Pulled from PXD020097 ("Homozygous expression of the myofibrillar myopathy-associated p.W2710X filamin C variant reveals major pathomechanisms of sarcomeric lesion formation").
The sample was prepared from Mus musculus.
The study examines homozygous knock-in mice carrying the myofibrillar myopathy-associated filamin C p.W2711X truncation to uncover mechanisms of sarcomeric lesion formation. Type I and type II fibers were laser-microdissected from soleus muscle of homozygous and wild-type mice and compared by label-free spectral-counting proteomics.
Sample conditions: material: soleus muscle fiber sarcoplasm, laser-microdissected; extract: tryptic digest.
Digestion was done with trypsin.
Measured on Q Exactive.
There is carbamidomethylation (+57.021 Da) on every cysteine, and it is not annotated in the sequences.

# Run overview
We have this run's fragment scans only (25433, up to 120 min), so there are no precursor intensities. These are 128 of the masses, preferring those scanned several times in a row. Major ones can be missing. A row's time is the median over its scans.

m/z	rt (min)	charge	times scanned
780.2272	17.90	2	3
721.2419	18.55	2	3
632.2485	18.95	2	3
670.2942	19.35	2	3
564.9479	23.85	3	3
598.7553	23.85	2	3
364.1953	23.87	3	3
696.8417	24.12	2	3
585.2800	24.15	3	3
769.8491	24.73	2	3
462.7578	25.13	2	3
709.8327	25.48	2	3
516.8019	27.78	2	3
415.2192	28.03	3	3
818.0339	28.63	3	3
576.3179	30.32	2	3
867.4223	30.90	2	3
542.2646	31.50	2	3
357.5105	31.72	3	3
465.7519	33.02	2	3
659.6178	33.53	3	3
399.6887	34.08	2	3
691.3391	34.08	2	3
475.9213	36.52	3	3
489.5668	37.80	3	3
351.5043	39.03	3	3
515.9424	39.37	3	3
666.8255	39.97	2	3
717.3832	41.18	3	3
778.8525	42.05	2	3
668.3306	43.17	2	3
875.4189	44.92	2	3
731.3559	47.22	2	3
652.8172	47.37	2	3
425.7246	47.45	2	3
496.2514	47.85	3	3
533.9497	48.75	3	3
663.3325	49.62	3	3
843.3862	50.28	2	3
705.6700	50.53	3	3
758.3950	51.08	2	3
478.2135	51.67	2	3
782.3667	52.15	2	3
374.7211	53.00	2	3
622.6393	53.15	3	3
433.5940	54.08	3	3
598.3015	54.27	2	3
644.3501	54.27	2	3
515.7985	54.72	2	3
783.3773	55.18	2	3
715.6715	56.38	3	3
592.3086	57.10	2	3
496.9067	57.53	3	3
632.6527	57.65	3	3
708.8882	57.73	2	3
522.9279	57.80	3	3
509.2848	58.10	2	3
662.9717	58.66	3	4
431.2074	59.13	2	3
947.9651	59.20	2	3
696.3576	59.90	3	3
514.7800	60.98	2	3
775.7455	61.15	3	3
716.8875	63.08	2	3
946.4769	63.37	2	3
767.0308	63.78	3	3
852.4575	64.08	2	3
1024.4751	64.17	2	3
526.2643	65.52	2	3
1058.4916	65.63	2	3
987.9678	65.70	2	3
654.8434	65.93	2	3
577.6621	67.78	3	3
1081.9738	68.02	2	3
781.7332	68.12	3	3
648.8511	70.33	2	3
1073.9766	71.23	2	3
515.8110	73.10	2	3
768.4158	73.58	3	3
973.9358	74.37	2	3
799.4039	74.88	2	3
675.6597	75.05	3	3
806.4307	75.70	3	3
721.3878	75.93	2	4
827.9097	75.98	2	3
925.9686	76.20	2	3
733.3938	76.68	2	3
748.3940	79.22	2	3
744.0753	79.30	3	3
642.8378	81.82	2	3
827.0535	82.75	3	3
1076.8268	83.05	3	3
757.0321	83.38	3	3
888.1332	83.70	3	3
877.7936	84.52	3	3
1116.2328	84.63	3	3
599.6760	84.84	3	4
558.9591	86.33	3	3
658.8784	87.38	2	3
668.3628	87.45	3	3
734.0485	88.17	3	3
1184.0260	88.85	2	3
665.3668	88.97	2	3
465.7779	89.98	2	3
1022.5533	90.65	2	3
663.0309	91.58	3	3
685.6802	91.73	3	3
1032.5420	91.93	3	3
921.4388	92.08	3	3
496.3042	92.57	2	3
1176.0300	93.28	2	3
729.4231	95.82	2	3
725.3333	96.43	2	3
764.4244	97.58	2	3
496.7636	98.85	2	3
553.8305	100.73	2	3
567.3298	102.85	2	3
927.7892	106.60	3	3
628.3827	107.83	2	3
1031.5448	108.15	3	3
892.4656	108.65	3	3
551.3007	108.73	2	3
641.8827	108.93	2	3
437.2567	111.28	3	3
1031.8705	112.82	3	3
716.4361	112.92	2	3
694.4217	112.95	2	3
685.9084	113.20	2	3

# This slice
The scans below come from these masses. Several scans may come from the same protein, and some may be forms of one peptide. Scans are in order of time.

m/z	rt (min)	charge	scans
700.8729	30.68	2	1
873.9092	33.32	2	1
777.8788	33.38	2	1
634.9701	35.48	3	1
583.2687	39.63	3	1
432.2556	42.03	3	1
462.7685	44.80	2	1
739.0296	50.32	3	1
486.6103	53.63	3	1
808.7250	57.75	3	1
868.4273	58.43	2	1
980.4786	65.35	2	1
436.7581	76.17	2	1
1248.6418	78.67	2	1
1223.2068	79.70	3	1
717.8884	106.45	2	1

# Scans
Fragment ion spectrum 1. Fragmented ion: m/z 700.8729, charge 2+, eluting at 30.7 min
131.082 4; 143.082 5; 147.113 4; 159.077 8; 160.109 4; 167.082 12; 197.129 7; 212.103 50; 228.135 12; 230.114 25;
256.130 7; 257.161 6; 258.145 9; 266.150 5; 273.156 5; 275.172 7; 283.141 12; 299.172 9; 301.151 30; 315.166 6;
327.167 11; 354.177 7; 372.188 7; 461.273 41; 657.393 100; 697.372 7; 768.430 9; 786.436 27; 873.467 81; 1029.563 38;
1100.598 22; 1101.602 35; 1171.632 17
Ion assignments: 131.082 -> a2; 143.082 -> AA internal; 147.113 -> y1; 159.077 -> b2; 197.129 -> PV internal; 212.103 -> b3-H2O; 228.135 -> AK[Formyl] internal; 230.114 -> b3; 257.161 -> y2-H2O; 258.145 -> y2-NH3; 273.156 -> a4; 275.172 -> y2; 283.141 -> b4-H2O; 299.172 -> AAK[Formyl] internal; 301.151 -> b4; 315.166 -> AK[Formyl]S internal; 354.177 -> b5-H2O; 372.188 -> b5; 461.273 -> y4; 657.393 -> y6; 768.430 -> y7-H2O; 786.436 -> y7; 873.467 -> y8; 1029.563 -> y9; 1100.598 -> y10; 1171.632 -> y11
Call: ASAAAK[Formyl]SEPVSVQK (0.90)
Protein: Isoform 2 of PDZ and LIM domain protein 5 (Pdlim5, Q8CI51-2) (or a close relative)

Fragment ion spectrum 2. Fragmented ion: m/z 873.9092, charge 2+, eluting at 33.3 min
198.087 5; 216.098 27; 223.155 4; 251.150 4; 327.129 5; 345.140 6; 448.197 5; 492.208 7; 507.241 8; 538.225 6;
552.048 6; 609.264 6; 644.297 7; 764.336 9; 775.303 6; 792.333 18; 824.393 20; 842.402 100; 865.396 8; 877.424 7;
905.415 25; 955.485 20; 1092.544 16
Ion assignments: 198.087 -> b2-H2O; 216.098 -> b2; 223.155 -> HI-CO internal; 251.150 -> HI internal; 327.129 -> b3-H2O; 345.140 -> b3; 448.197 -> FYH internal; 492.208 -> b4; 507.241 -> y5; 538.225 -> PTHSD internal; 609.264 -> PTHSDA internal; 644.297 -> y6; 764.336 -> a6; 775.303 -> b6-NH3; 792.333 -> b6; 824.393 -> y8-H2O; 842.402 -> y8; 865.396 -> parent-NH3++; 877.424 -> a7; 905.415 -> b7; 955.485 -> y9; 1092.544 -> y10
Call: NTEFYHIPTHSDASK (0.99)
Protein: Isoform 2 of PDZ and LIM domain protein 5 (Pdlim5, Q8CI51-2) (or a close relative)

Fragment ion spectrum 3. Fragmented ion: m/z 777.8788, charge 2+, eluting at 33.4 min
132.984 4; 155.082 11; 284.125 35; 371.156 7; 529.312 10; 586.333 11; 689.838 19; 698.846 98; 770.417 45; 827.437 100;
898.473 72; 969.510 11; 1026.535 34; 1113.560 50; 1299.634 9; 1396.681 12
Ion assignments: 155.082 -> PG internal; 284.125 -> PGE internal; 371.156 -> PGES internal; 529.312 -> y5; 586.333 -> y6; 689.838 -> y16-H2O++; 698.846 -> y16++; 770.417 -> y8; 827.437 -> y9; 898.473 -> y10; 969.510 -> y11; 1026.535 -> y12; 1113.560 -> y13; 1299.634 -> y15; 1396.681 -> y16
Call: GTPGESGAAGPSGPIGSR (0.99)
Protein: Collagen alpha-2(I) chain (Col1a2, Q01149)

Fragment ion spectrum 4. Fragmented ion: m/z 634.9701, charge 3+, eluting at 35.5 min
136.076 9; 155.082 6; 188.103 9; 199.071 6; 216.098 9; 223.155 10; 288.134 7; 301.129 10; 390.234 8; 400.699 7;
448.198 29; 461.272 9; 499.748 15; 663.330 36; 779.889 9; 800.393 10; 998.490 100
Ion assignments: 136.076 -> Y immonium; 188.103 -> a2; 199.071 -> b2-NH3; 216.098 -> b2; 301.129 -> YH internal; 390.234 -> y3; 400.699 -> y7++; 448.198 -> FYH internal; 461.272 -> y4; 499.748 -> y9++; 663.330 -> y6; 779.889 -> y13++; 800.393 -> y7; 998.490 -> y9
Call: NTEFYHIPTHSDASK[Formyl]K (0.35)
Protein: Isoform 2 of PDZ and LIM domain protein 5 (Pdlim5, Q8CI51-2) (or a close relative), if the peptide is right

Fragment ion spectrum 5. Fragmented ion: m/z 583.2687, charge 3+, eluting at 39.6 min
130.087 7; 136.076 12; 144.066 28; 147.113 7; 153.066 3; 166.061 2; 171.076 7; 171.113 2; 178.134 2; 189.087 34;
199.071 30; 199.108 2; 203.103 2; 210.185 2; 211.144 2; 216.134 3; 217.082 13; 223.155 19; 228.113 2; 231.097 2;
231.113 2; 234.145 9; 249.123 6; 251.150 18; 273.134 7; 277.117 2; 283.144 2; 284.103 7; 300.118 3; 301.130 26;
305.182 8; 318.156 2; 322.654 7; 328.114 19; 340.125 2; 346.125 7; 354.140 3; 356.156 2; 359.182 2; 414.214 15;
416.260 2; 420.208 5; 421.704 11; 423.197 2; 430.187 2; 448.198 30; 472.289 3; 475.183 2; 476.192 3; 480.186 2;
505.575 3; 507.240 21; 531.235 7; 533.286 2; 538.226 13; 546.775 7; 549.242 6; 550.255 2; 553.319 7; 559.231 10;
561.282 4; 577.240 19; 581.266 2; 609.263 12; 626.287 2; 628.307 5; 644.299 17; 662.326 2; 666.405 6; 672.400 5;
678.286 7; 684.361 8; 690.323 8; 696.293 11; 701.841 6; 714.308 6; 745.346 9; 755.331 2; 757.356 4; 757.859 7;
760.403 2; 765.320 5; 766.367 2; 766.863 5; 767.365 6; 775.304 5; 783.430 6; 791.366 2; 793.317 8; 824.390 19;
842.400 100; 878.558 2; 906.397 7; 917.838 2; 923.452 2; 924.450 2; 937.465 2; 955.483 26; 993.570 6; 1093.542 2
Against scan 2, this peptide measures about 0.98 Da heavier. Recurring here: scan 2's y5, y6, y8 and y9. Shifted by that mass: that scan's b2 to 217.082, b3 to 346.125, b6 to 793.317, b7 to 906.397.
Ion assignments: 130.087 -> y1-NH3; 136.076 -> Y immonium; 147.113 -> y1; 171.113 -> PT-CO internal; 189.087 -> a2; 199.071 -> b2-H2O; 199.108 -> PT internal; 203.103 -> TE-CO internal; 211.144 -> IP internal; 216.134 -> y2-H2O; 217.082 -> b2; 223.155 -> HI-CO internal; 231.097 -> TE internal; 234.145 -> y2; 249.123 -> EF-CO internal; 251.150 -> HI internal; 273.134 -> YH-CO internal; 277.117 -> EF internal; 301.130 -> YH internal; 305.182 -> y3; 322.654 -> y6++; 328.114 -> b3-H2O; 340.125 -> HSD internal; 346.125 -> b3; 414.214 -> YHI internal; 420.208 -> y4; 421.704 -> y8++; 423.197 -> PTHS internal; 448.198 -> FYH internal; 475.183 -> b4-H2O; 507.240 -> y5; 538.226 -> PTHSD internal; 546.775 -> y10++; 561.282 -> FYHI internal; 577.240 -> EFYH internal; 609.263 -> PTHSDA internal; 626.287 -> y6-H2O; 628.307 -> y11++; 644.299 -> y6; 701.841 -> y12++; 745.346 -> y7; 757.356 -> y13-H2O++; 757.859 -> y13-H2O++ isotope; 765.320 -> a6; 766.367 -> y13++; 775.304 -> b6-H2O; 793.317 -> b6; 824.390 -> y8-H2O; 842.400 -> y8; 906.397 -> b7; 937.465 -> y9-H2O; 955.483 -> y9
Call: N[Deamidated]TEFYHIPTHSDASK (0.99)
Protein: Isoform 2 of PDZ and LIM domain protein 5 (Pdlim5, Q8CI51-2) (or a close relative)

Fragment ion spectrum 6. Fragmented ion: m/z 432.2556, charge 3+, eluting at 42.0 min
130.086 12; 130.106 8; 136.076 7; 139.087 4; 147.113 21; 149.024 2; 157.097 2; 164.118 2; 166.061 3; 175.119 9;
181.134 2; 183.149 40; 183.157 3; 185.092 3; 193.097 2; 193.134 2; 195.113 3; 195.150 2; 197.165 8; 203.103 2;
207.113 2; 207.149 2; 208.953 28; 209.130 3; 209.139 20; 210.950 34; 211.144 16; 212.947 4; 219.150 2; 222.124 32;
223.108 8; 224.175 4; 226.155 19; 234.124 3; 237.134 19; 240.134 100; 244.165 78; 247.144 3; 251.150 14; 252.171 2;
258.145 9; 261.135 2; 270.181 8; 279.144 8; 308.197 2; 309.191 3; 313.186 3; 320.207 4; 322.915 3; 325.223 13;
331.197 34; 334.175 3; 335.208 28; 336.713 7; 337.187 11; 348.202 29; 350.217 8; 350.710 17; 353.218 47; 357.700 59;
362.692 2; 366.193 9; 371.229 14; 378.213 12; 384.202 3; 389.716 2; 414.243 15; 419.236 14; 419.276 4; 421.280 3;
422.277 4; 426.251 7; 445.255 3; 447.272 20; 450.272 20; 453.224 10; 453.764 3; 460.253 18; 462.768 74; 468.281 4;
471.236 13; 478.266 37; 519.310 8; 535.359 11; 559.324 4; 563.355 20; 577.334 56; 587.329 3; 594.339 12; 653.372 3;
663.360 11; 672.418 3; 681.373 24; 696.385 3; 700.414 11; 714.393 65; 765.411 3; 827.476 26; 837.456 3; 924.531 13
Ion assignments: 130.086 -> y1-NH3; 147.113 -> y1; 157.097 -> y3-H2O++; 183.149 -> IP-CO internal; 185.092 -> SP internal; 209.139 -> HV-CO internal; 211.144 -> IP internal; 219.150 -> VF-CO internal; 226.155 -> y2-H2O; 237.134 -> HV internal; 240.134 -> b2-H2O; 244.165 -> y2; 247.144 -> VF internal; 251.150 -> LH internal; 258.145 -> b2; 313.186 -> y3-H2O; 331.197 -> y3; 334.175 -> VFS internal; 348.202 -> PLH internal; 350.217 -> LHV internal; 350.710 -> b6-H2O++; 353.218 -> b3-H2O; 357.700 -> y6++; 371.229 -> b3; 384.202 -> HVF internal; 414.243 -> y7++; 426.251 -> parent-H2O+++; 447.272 -> PLHV internal; 450.272 -> b4-H2O; 453.764 -> y8-H2O++; 460.253 -> y4-H2O; 462.768 -> y8++; 468.281 -> b4; 471.236 -> HVFS internal; 478.266 -> y4; 519.310 -> y9++; 559.324 -> y5-H2O; 563.355 -> b5-H2O; 577.334 -> y5; 594.339 -> PLHVF internal; 681.373 -> PLHVFS internal; 696.385 -> y6-H2O; 700.414 -> b6-H2O; 714.393 -> y6; 827.476 -> y7; 924.531 -> y8
Call: EKIPLHVFSPK (0.99)
Protein: Isoform 2 of PDZ and LIM domain protein 5 (Pdlim5, Q8CI51-2) (or a close relative)

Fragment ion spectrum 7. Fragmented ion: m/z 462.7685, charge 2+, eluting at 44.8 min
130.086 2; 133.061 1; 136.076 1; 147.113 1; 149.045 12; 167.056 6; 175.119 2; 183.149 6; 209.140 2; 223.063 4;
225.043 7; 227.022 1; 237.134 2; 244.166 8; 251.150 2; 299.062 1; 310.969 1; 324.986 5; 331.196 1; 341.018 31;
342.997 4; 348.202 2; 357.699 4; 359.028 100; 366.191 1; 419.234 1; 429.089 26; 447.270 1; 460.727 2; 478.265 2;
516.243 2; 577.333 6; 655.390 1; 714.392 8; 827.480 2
Compared with scan 6, this peptide measures about 370.22 Da lighter. Recurring here: that scan's y1, y2, y3, y4, y5, y6, y6++ and y7.
Ion assignments: 130.086 -> y1-NH3; 147.113 -> y1; 183.149 -> a2; 244.166 -> y2; 331.196 -> y3; 348.202 -> b3; 357.699 -> y6++; 447.270 -> b4; 478.265 -> y4; 577.333 -> y5; 714.392 -> y6; 827.480 -> y7
Call: PLHVFSPK (0.99)
Protein: Isoform 2 of PDZ and LIM domain protein 5 (Pdlim5, Q8CI51-2) (or a close relative)

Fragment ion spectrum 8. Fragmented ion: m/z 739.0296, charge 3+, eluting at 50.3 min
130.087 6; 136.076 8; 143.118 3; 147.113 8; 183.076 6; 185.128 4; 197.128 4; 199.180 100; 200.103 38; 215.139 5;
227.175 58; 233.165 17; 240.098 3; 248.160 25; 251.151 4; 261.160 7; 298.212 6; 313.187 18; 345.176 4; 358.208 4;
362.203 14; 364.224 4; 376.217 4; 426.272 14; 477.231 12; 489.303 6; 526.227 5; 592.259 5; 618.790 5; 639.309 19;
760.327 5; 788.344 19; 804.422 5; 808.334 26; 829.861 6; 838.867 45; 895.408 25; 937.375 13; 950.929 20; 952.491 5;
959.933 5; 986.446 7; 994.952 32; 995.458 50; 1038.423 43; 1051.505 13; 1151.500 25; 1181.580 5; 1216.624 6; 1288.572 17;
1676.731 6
Ion assignments: 130.087 -> y1-NH3; 147.113 -> y1; 185.128 -> LA internal; 197.128 -> IT-H2O internal; 199.180 -> a2; 200.103 -> AQ internal; 215.139 -> IT internal; 227.175 -> b2; 248.160 -> y2; 251.151 -> HL internal; 298.212 -> b3; 313.187 -> LAQ internal; 345.176 -> y3-NH3; 362.203 -> y3; 426.272 -> b4; 477.231 -> y4; 592.259 -> y5; 788.344 -> y14++; 808.334 -> y7; 829.861 -> y15-H2O++; 838.867 -> y15++; 895.408 -> y16++; 937.375 -> y8; 950.929 -> y17-NH3++; 986.446 -> y18-NH3++; 994.952 -> y18++; 995.458 -> y18++ isotope; 1038.423 -> y9; 1051.505 -> y19++; 1151.500 -> y10; 1288.572 -> y11; 1676.731 -> y15
Call: ILAQITGTEHLTESEN[Deamidated]DNTK (0.99)
Protein: Isoform 2 of PDZ and LIM domain protein 5 (Pdlim5, Q8CI51-2) (or a close relative)

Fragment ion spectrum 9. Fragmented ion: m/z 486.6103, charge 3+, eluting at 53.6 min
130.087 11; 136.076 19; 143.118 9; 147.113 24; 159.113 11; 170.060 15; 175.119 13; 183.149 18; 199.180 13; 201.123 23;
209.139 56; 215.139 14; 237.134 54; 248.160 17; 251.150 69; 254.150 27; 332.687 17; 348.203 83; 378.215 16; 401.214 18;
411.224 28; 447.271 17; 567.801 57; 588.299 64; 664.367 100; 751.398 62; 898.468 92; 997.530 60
Ion assignments: 130.087 -> y1-NH3; 136.076 -> Y immonium; 147.113 -> y1; 183.149 -> a2; 209.139 -> HV-CO internal; 237.134 -> HV internal; 248.160 -> y2; 251.150 -> LH internal; 254.150 -> PK[Formyl] internal; 332.687 -> y5++; 348.203 -> PLH internal; 411.224 -> y3; 447.271 -> PLHV internal; 567.801 -> y9++; 664.367 -> y5; 751.398 -> y6; 898.468 -> y7; 997.530 -> y8
Call: IPLHVFSPK[Formyl]YTK (0.85)
Protein: Isoform 2 of PDZ and LIM domain protein 5 (Pdlim5, Q8CI51-2) (or a close relative)

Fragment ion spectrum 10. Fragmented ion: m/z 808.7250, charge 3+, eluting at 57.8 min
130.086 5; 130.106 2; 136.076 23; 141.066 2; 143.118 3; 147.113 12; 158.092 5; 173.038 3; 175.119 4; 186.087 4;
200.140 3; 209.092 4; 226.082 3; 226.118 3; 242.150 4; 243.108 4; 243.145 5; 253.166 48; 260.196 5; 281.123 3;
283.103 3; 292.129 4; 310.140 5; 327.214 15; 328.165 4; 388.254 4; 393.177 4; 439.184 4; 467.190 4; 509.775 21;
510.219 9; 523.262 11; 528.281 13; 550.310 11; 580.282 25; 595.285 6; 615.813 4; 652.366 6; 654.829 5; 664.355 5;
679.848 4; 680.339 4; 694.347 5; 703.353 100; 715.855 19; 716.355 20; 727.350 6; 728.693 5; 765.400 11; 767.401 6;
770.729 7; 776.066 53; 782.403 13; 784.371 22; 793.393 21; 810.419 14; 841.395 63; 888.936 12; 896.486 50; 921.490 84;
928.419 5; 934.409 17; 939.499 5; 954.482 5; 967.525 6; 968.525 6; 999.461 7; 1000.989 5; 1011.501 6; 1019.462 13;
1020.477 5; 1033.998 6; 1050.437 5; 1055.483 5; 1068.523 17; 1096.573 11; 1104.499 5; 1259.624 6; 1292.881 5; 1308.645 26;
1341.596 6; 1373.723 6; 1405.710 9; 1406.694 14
Ion assignments: none
Call: unknown

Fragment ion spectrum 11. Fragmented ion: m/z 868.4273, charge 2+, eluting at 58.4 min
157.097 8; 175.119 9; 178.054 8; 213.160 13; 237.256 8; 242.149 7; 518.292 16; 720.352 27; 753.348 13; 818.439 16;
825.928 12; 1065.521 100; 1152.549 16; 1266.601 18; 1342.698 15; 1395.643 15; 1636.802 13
Ion assignments: 175.119 -> y1; 213.160 -> b2; 242.149 -> LQ internal; 518.292 -> y4; 720.352 -> y6; 753.348 -> y13-H2O++; 1065.521 -> y9; 1152.549 -> y10; 1266.601 -> y11; 1395.643 -> y12; 1636.802 -> y14
Call: VLQENSPTFSDLTER (0.99)
Protein: Myopalladin (Mypn, Q5DTJ9)

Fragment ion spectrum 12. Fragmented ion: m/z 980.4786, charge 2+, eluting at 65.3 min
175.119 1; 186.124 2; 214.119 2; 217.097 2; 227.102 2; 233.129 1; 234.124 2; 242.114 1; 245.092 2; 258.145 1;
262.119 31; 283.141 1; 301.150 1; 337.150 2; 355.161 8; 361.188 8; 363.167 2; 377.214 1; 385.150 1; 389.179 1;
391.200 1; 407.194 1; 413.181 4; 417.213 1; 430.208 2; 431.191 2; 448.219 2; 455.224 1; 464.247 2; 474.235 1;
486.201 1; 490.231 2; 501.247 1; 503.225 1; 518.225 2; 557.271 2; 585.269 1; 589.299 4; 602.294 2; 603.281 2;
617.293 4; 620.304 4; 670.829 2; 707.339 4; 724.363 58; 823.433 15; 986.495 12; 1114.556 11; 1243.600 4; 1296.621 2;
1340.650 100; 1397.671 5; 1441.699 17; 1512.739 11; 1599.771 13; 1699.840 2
Ion assignments: 175.119 -> y1; 186.124 -> NV-CO internal; 214.119 -> NV internal; 227.102 -> PE internal; 234.124 -> a2; 245.092 -> b2-NH3; 258.145 -> VSA internal; 262.119 -> b2; 283.141 -> NVS-H2O internal; 301.150 -> NVS internal; 337.150 -> PEQ-H2O internal; 355.161 -> PEQ internal; 361.188 -> b3; 377.214 -> y3; 391.200 -> QYV internal; 430.208 -> b4-H2O; 431.191 -> b4-NH3; 448.219 -> b4; 464.247 -> y4; 501.247 -> b5-H2O; 518.225 -> PEQY internal; 602.294 -> b6-H2O; 603.281 -> b6-NH3; 617.293 -> PEQYV internal; 620.304 -> b6; 670.829 -> y11++; 707.339 -> y6-NH3; 724.363 -> y6; 823.433 -> y7; 986.495 -> y8; 1114.556 -> y9; 1243.600 -> y10; 1340.650 -> y11; 1441.699 -> y12; 1512.739 -> y13; 1599.771 -> y14
Call: FNVSATPEQYVPYSTTR (0.99)
Protein: NADH dehydrogenase [ubiquinone] 1 alpha subcomplex subunit 12 (Ndufa12, Q7TMF3)

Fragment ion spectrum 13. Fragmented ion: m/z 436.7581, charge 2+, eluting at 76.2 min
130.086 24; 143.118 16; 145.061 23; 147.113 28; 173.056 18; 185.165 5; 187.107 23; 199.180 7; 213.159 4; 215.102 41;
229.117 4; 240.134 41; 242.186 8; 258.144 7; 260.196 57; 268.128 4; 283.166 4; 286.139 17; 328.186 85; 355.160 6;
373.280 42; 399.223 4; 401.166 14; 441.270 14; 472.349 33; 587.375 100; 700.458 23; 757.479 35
Ion assignments: 130.086 -> y1-NH3; 145.061 -> a2; 147.113 -> y1; 173.056 -> b2; 185.165 -> VL-CO internal; 187.107 -> DV-CO internal; 213.159 -> VL internal; 215.102 -> DV internal; 229.117 -> LD internal; 242.186 -> y2-H2O; 258.144 -> a3; 260.196 -> y2; 268.128 -> b3-H2O; 286.139 -> b3; 328.186 -> LDV internal; 373.280 -> y3; 401.166 -> b4; 441.270 -> LDVL internal; 472.349 -> y4; 587.375 -> y5; 700.458 -> y6; 757.479 -> y7
Call: N[Deamidated]GLDVLLK (0.99)
Protein: Mitochondrial 2-oxoglutarate/malate carrier protein (Slc25a11, Q9CR62)

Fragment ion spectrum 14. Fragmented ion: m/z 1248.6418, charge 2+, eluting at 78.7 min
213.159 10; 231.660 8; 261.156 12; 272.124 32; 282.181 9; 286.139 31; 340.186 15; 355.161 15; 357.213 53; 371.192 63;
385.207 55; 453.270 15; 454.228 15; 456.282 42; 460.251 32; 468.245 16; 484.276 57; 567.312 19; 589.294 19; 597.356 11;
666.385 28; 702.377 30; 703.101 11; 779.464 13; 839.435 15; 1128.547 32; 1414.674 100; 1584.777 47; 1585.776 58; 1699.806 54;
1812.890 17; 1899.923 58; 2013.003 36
Ion assignments: 213.159 -> VL internal; 261.156 -> y2; 272.124 -> GDV internal; 286.139 -> b3; 357.213 -> a4; 371.192 -> GDVV internal; 385.207 -> b4; 456.282 -> a5; 460.251 -> y4; 484.276 -> b5; 589.294 -> y5; 597.356 -> b6; 666.385 -> b7-H2O; 702.377 -> y6; 779.464 -> b8-H2O; 839.435 -> y7; 1128.547 -> y10; 1414.674 -> y13; 1584.777 -> y15; 1585.776 -> y15 isotope; 1699.806 -> y16; 1812.890 -> y17; 1899.923 -> y18; 2013.003 -> y19
Call: IGDVVLSIDGISAQGMTHLEAQNK (0.99)
Protein: Isoform 2 of PDZ and LIM domain protein 5 (Pdlim5, Q8CI51-2) (or a close relative)

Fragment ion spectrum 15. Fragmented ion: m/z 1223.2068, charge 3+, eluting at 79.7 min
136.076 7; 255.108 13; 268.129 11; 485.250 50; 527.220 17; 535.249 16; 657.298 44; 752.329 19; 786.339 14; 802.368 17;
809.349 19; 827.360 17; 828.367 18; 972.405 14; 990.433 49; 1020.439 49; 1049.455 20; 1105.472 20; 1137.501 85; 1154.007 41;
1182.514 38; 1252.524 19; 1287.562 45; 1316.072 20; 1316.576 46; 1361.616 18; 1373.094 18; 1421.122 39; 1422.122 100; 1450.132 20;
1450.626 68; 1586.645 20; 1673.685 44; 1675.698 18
Ion assignments: 136.076 -> Y immonium; 255.108 -> b3-H2O; 268.129 -> GPP[Oxidation] internal; 485.250 -> y3; 527.220 -> b6-H2O; 535.249 -> PP[Oxidation]GPP[Oxidation]G internal; 657.298 -> y5; 752.329 -> b9-H2O; 786.339 -> y6; 809.349 -> b10-H2O; 827.360 -> b10; 990.433 -> y8; 1020.439 -> y19++; 1105.472 -> y21++; 1137.501 -> y9; 1154.007 -> y22++; 1182.514 -> y23++; 1252.524 -> y10; 1287.562 -> y25++; 1316.072 -> y26++; 1316.576 -> y26++ isotope; 1361.616 -> b16; 1421.122 -> y28++; 1586.645 -> y14; 1673.685 -> y15
Call: GSQGSQGPAGPP[Oxidation]GPP[Oxidation]GPP[Oxidation]GPP[Oxidation]GVSGGGYDFGFEGDFYR (0.30)
Protein: Collagen alpha-2(I) chain (Col1a2, Q01149), if the peptide is right

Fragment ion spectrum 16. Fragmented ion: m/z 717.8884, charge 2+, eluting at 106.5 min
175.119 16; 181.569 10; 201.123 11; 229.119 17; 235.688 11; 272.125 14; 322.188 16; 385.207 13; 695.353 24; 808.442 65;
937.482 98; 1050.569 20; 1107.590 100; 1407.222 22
Ion assignments: 175.119 -> y1; 201.123 -> a2; 229.119 -> b2; 272.125 -> DVG internal; 322.188 -> y2; 385.207 -> b4; 695.353 -> y5; 808.442 -> y6; 937.482 -> y7; 1050.569 -> y8; 1107.590 -> y9
Call: LDVGLELEMLFR (0.99)
Protein: Sarcalumenin (Srl, Q7TQ48)

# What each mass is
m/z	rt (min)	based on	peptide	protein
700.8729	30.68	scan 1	ASAAAK[Formyl]SEPVSVQK	Pdlim5 (or a close relative)
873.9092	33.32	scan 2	NTEFYHIPTHSDASK	Pdlim5 (or a close relative)
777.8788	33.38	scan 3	GTPGESGAAGPSGPIGSR	Col1a2
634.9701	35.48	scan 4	NTEFYHIPTHSDASK[Formyl]K (only a guess)	Pdlim5 (or a close relative), if the peptide is right
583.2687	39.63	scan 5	N[Deamidated]TEFYHIPTHSDASK	Pdlim5 (or a close relative)
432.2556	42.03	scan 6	EKIPLHVFSPK	Pdlim5 (or a close relative)
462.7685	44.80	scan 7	PLHVFSPK	Pdlim5 (or a close relative)
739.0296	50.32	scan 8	ILAQITGTEHLTESEN[Deamidated]DNTK	Pdlim5 (or a close relative)
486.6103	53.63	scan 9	IPLHVFSPK[Formyl]YTK	Pdlim5 (or a close relative)
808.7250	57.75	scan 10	no label	-
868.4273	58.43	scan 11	VLQENSPTFSDLTER	Mypn
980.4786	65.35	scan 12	FNVSATPEQYVPYSTTR	Ndufa12
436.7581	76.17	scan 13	N[Deamidated]GLDVLLK	Slc25a11
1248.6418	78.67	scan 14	IGDVVLSIDGISAQGMTHLEAQNK	Pdlim5 (or a close relative)
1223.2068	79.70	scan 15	GSQGSQGPAGPP[Oxidation]GPP[Oxidation]GPP[Oxidation]GPP[Oxidation]GVSGGGYDFGFEGDFYR (only a guess)	Col1a2, if the peptide is right
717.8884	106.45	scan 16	LDVGLELEMLFR	Srl

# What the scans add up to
- Scans 1, 2, 5, 6, 7, 8, 9 and 14: 7 peptides of Isoform 2 of PDZ and LIM domain protein 5 (Pdlim5, Q8CI51-2). These scans cover residues 46-69, 84-97, 247-261, 285-304 and 308-321 of its 337 residues. Each could also come from a close relative. Scan 4 may belong here too.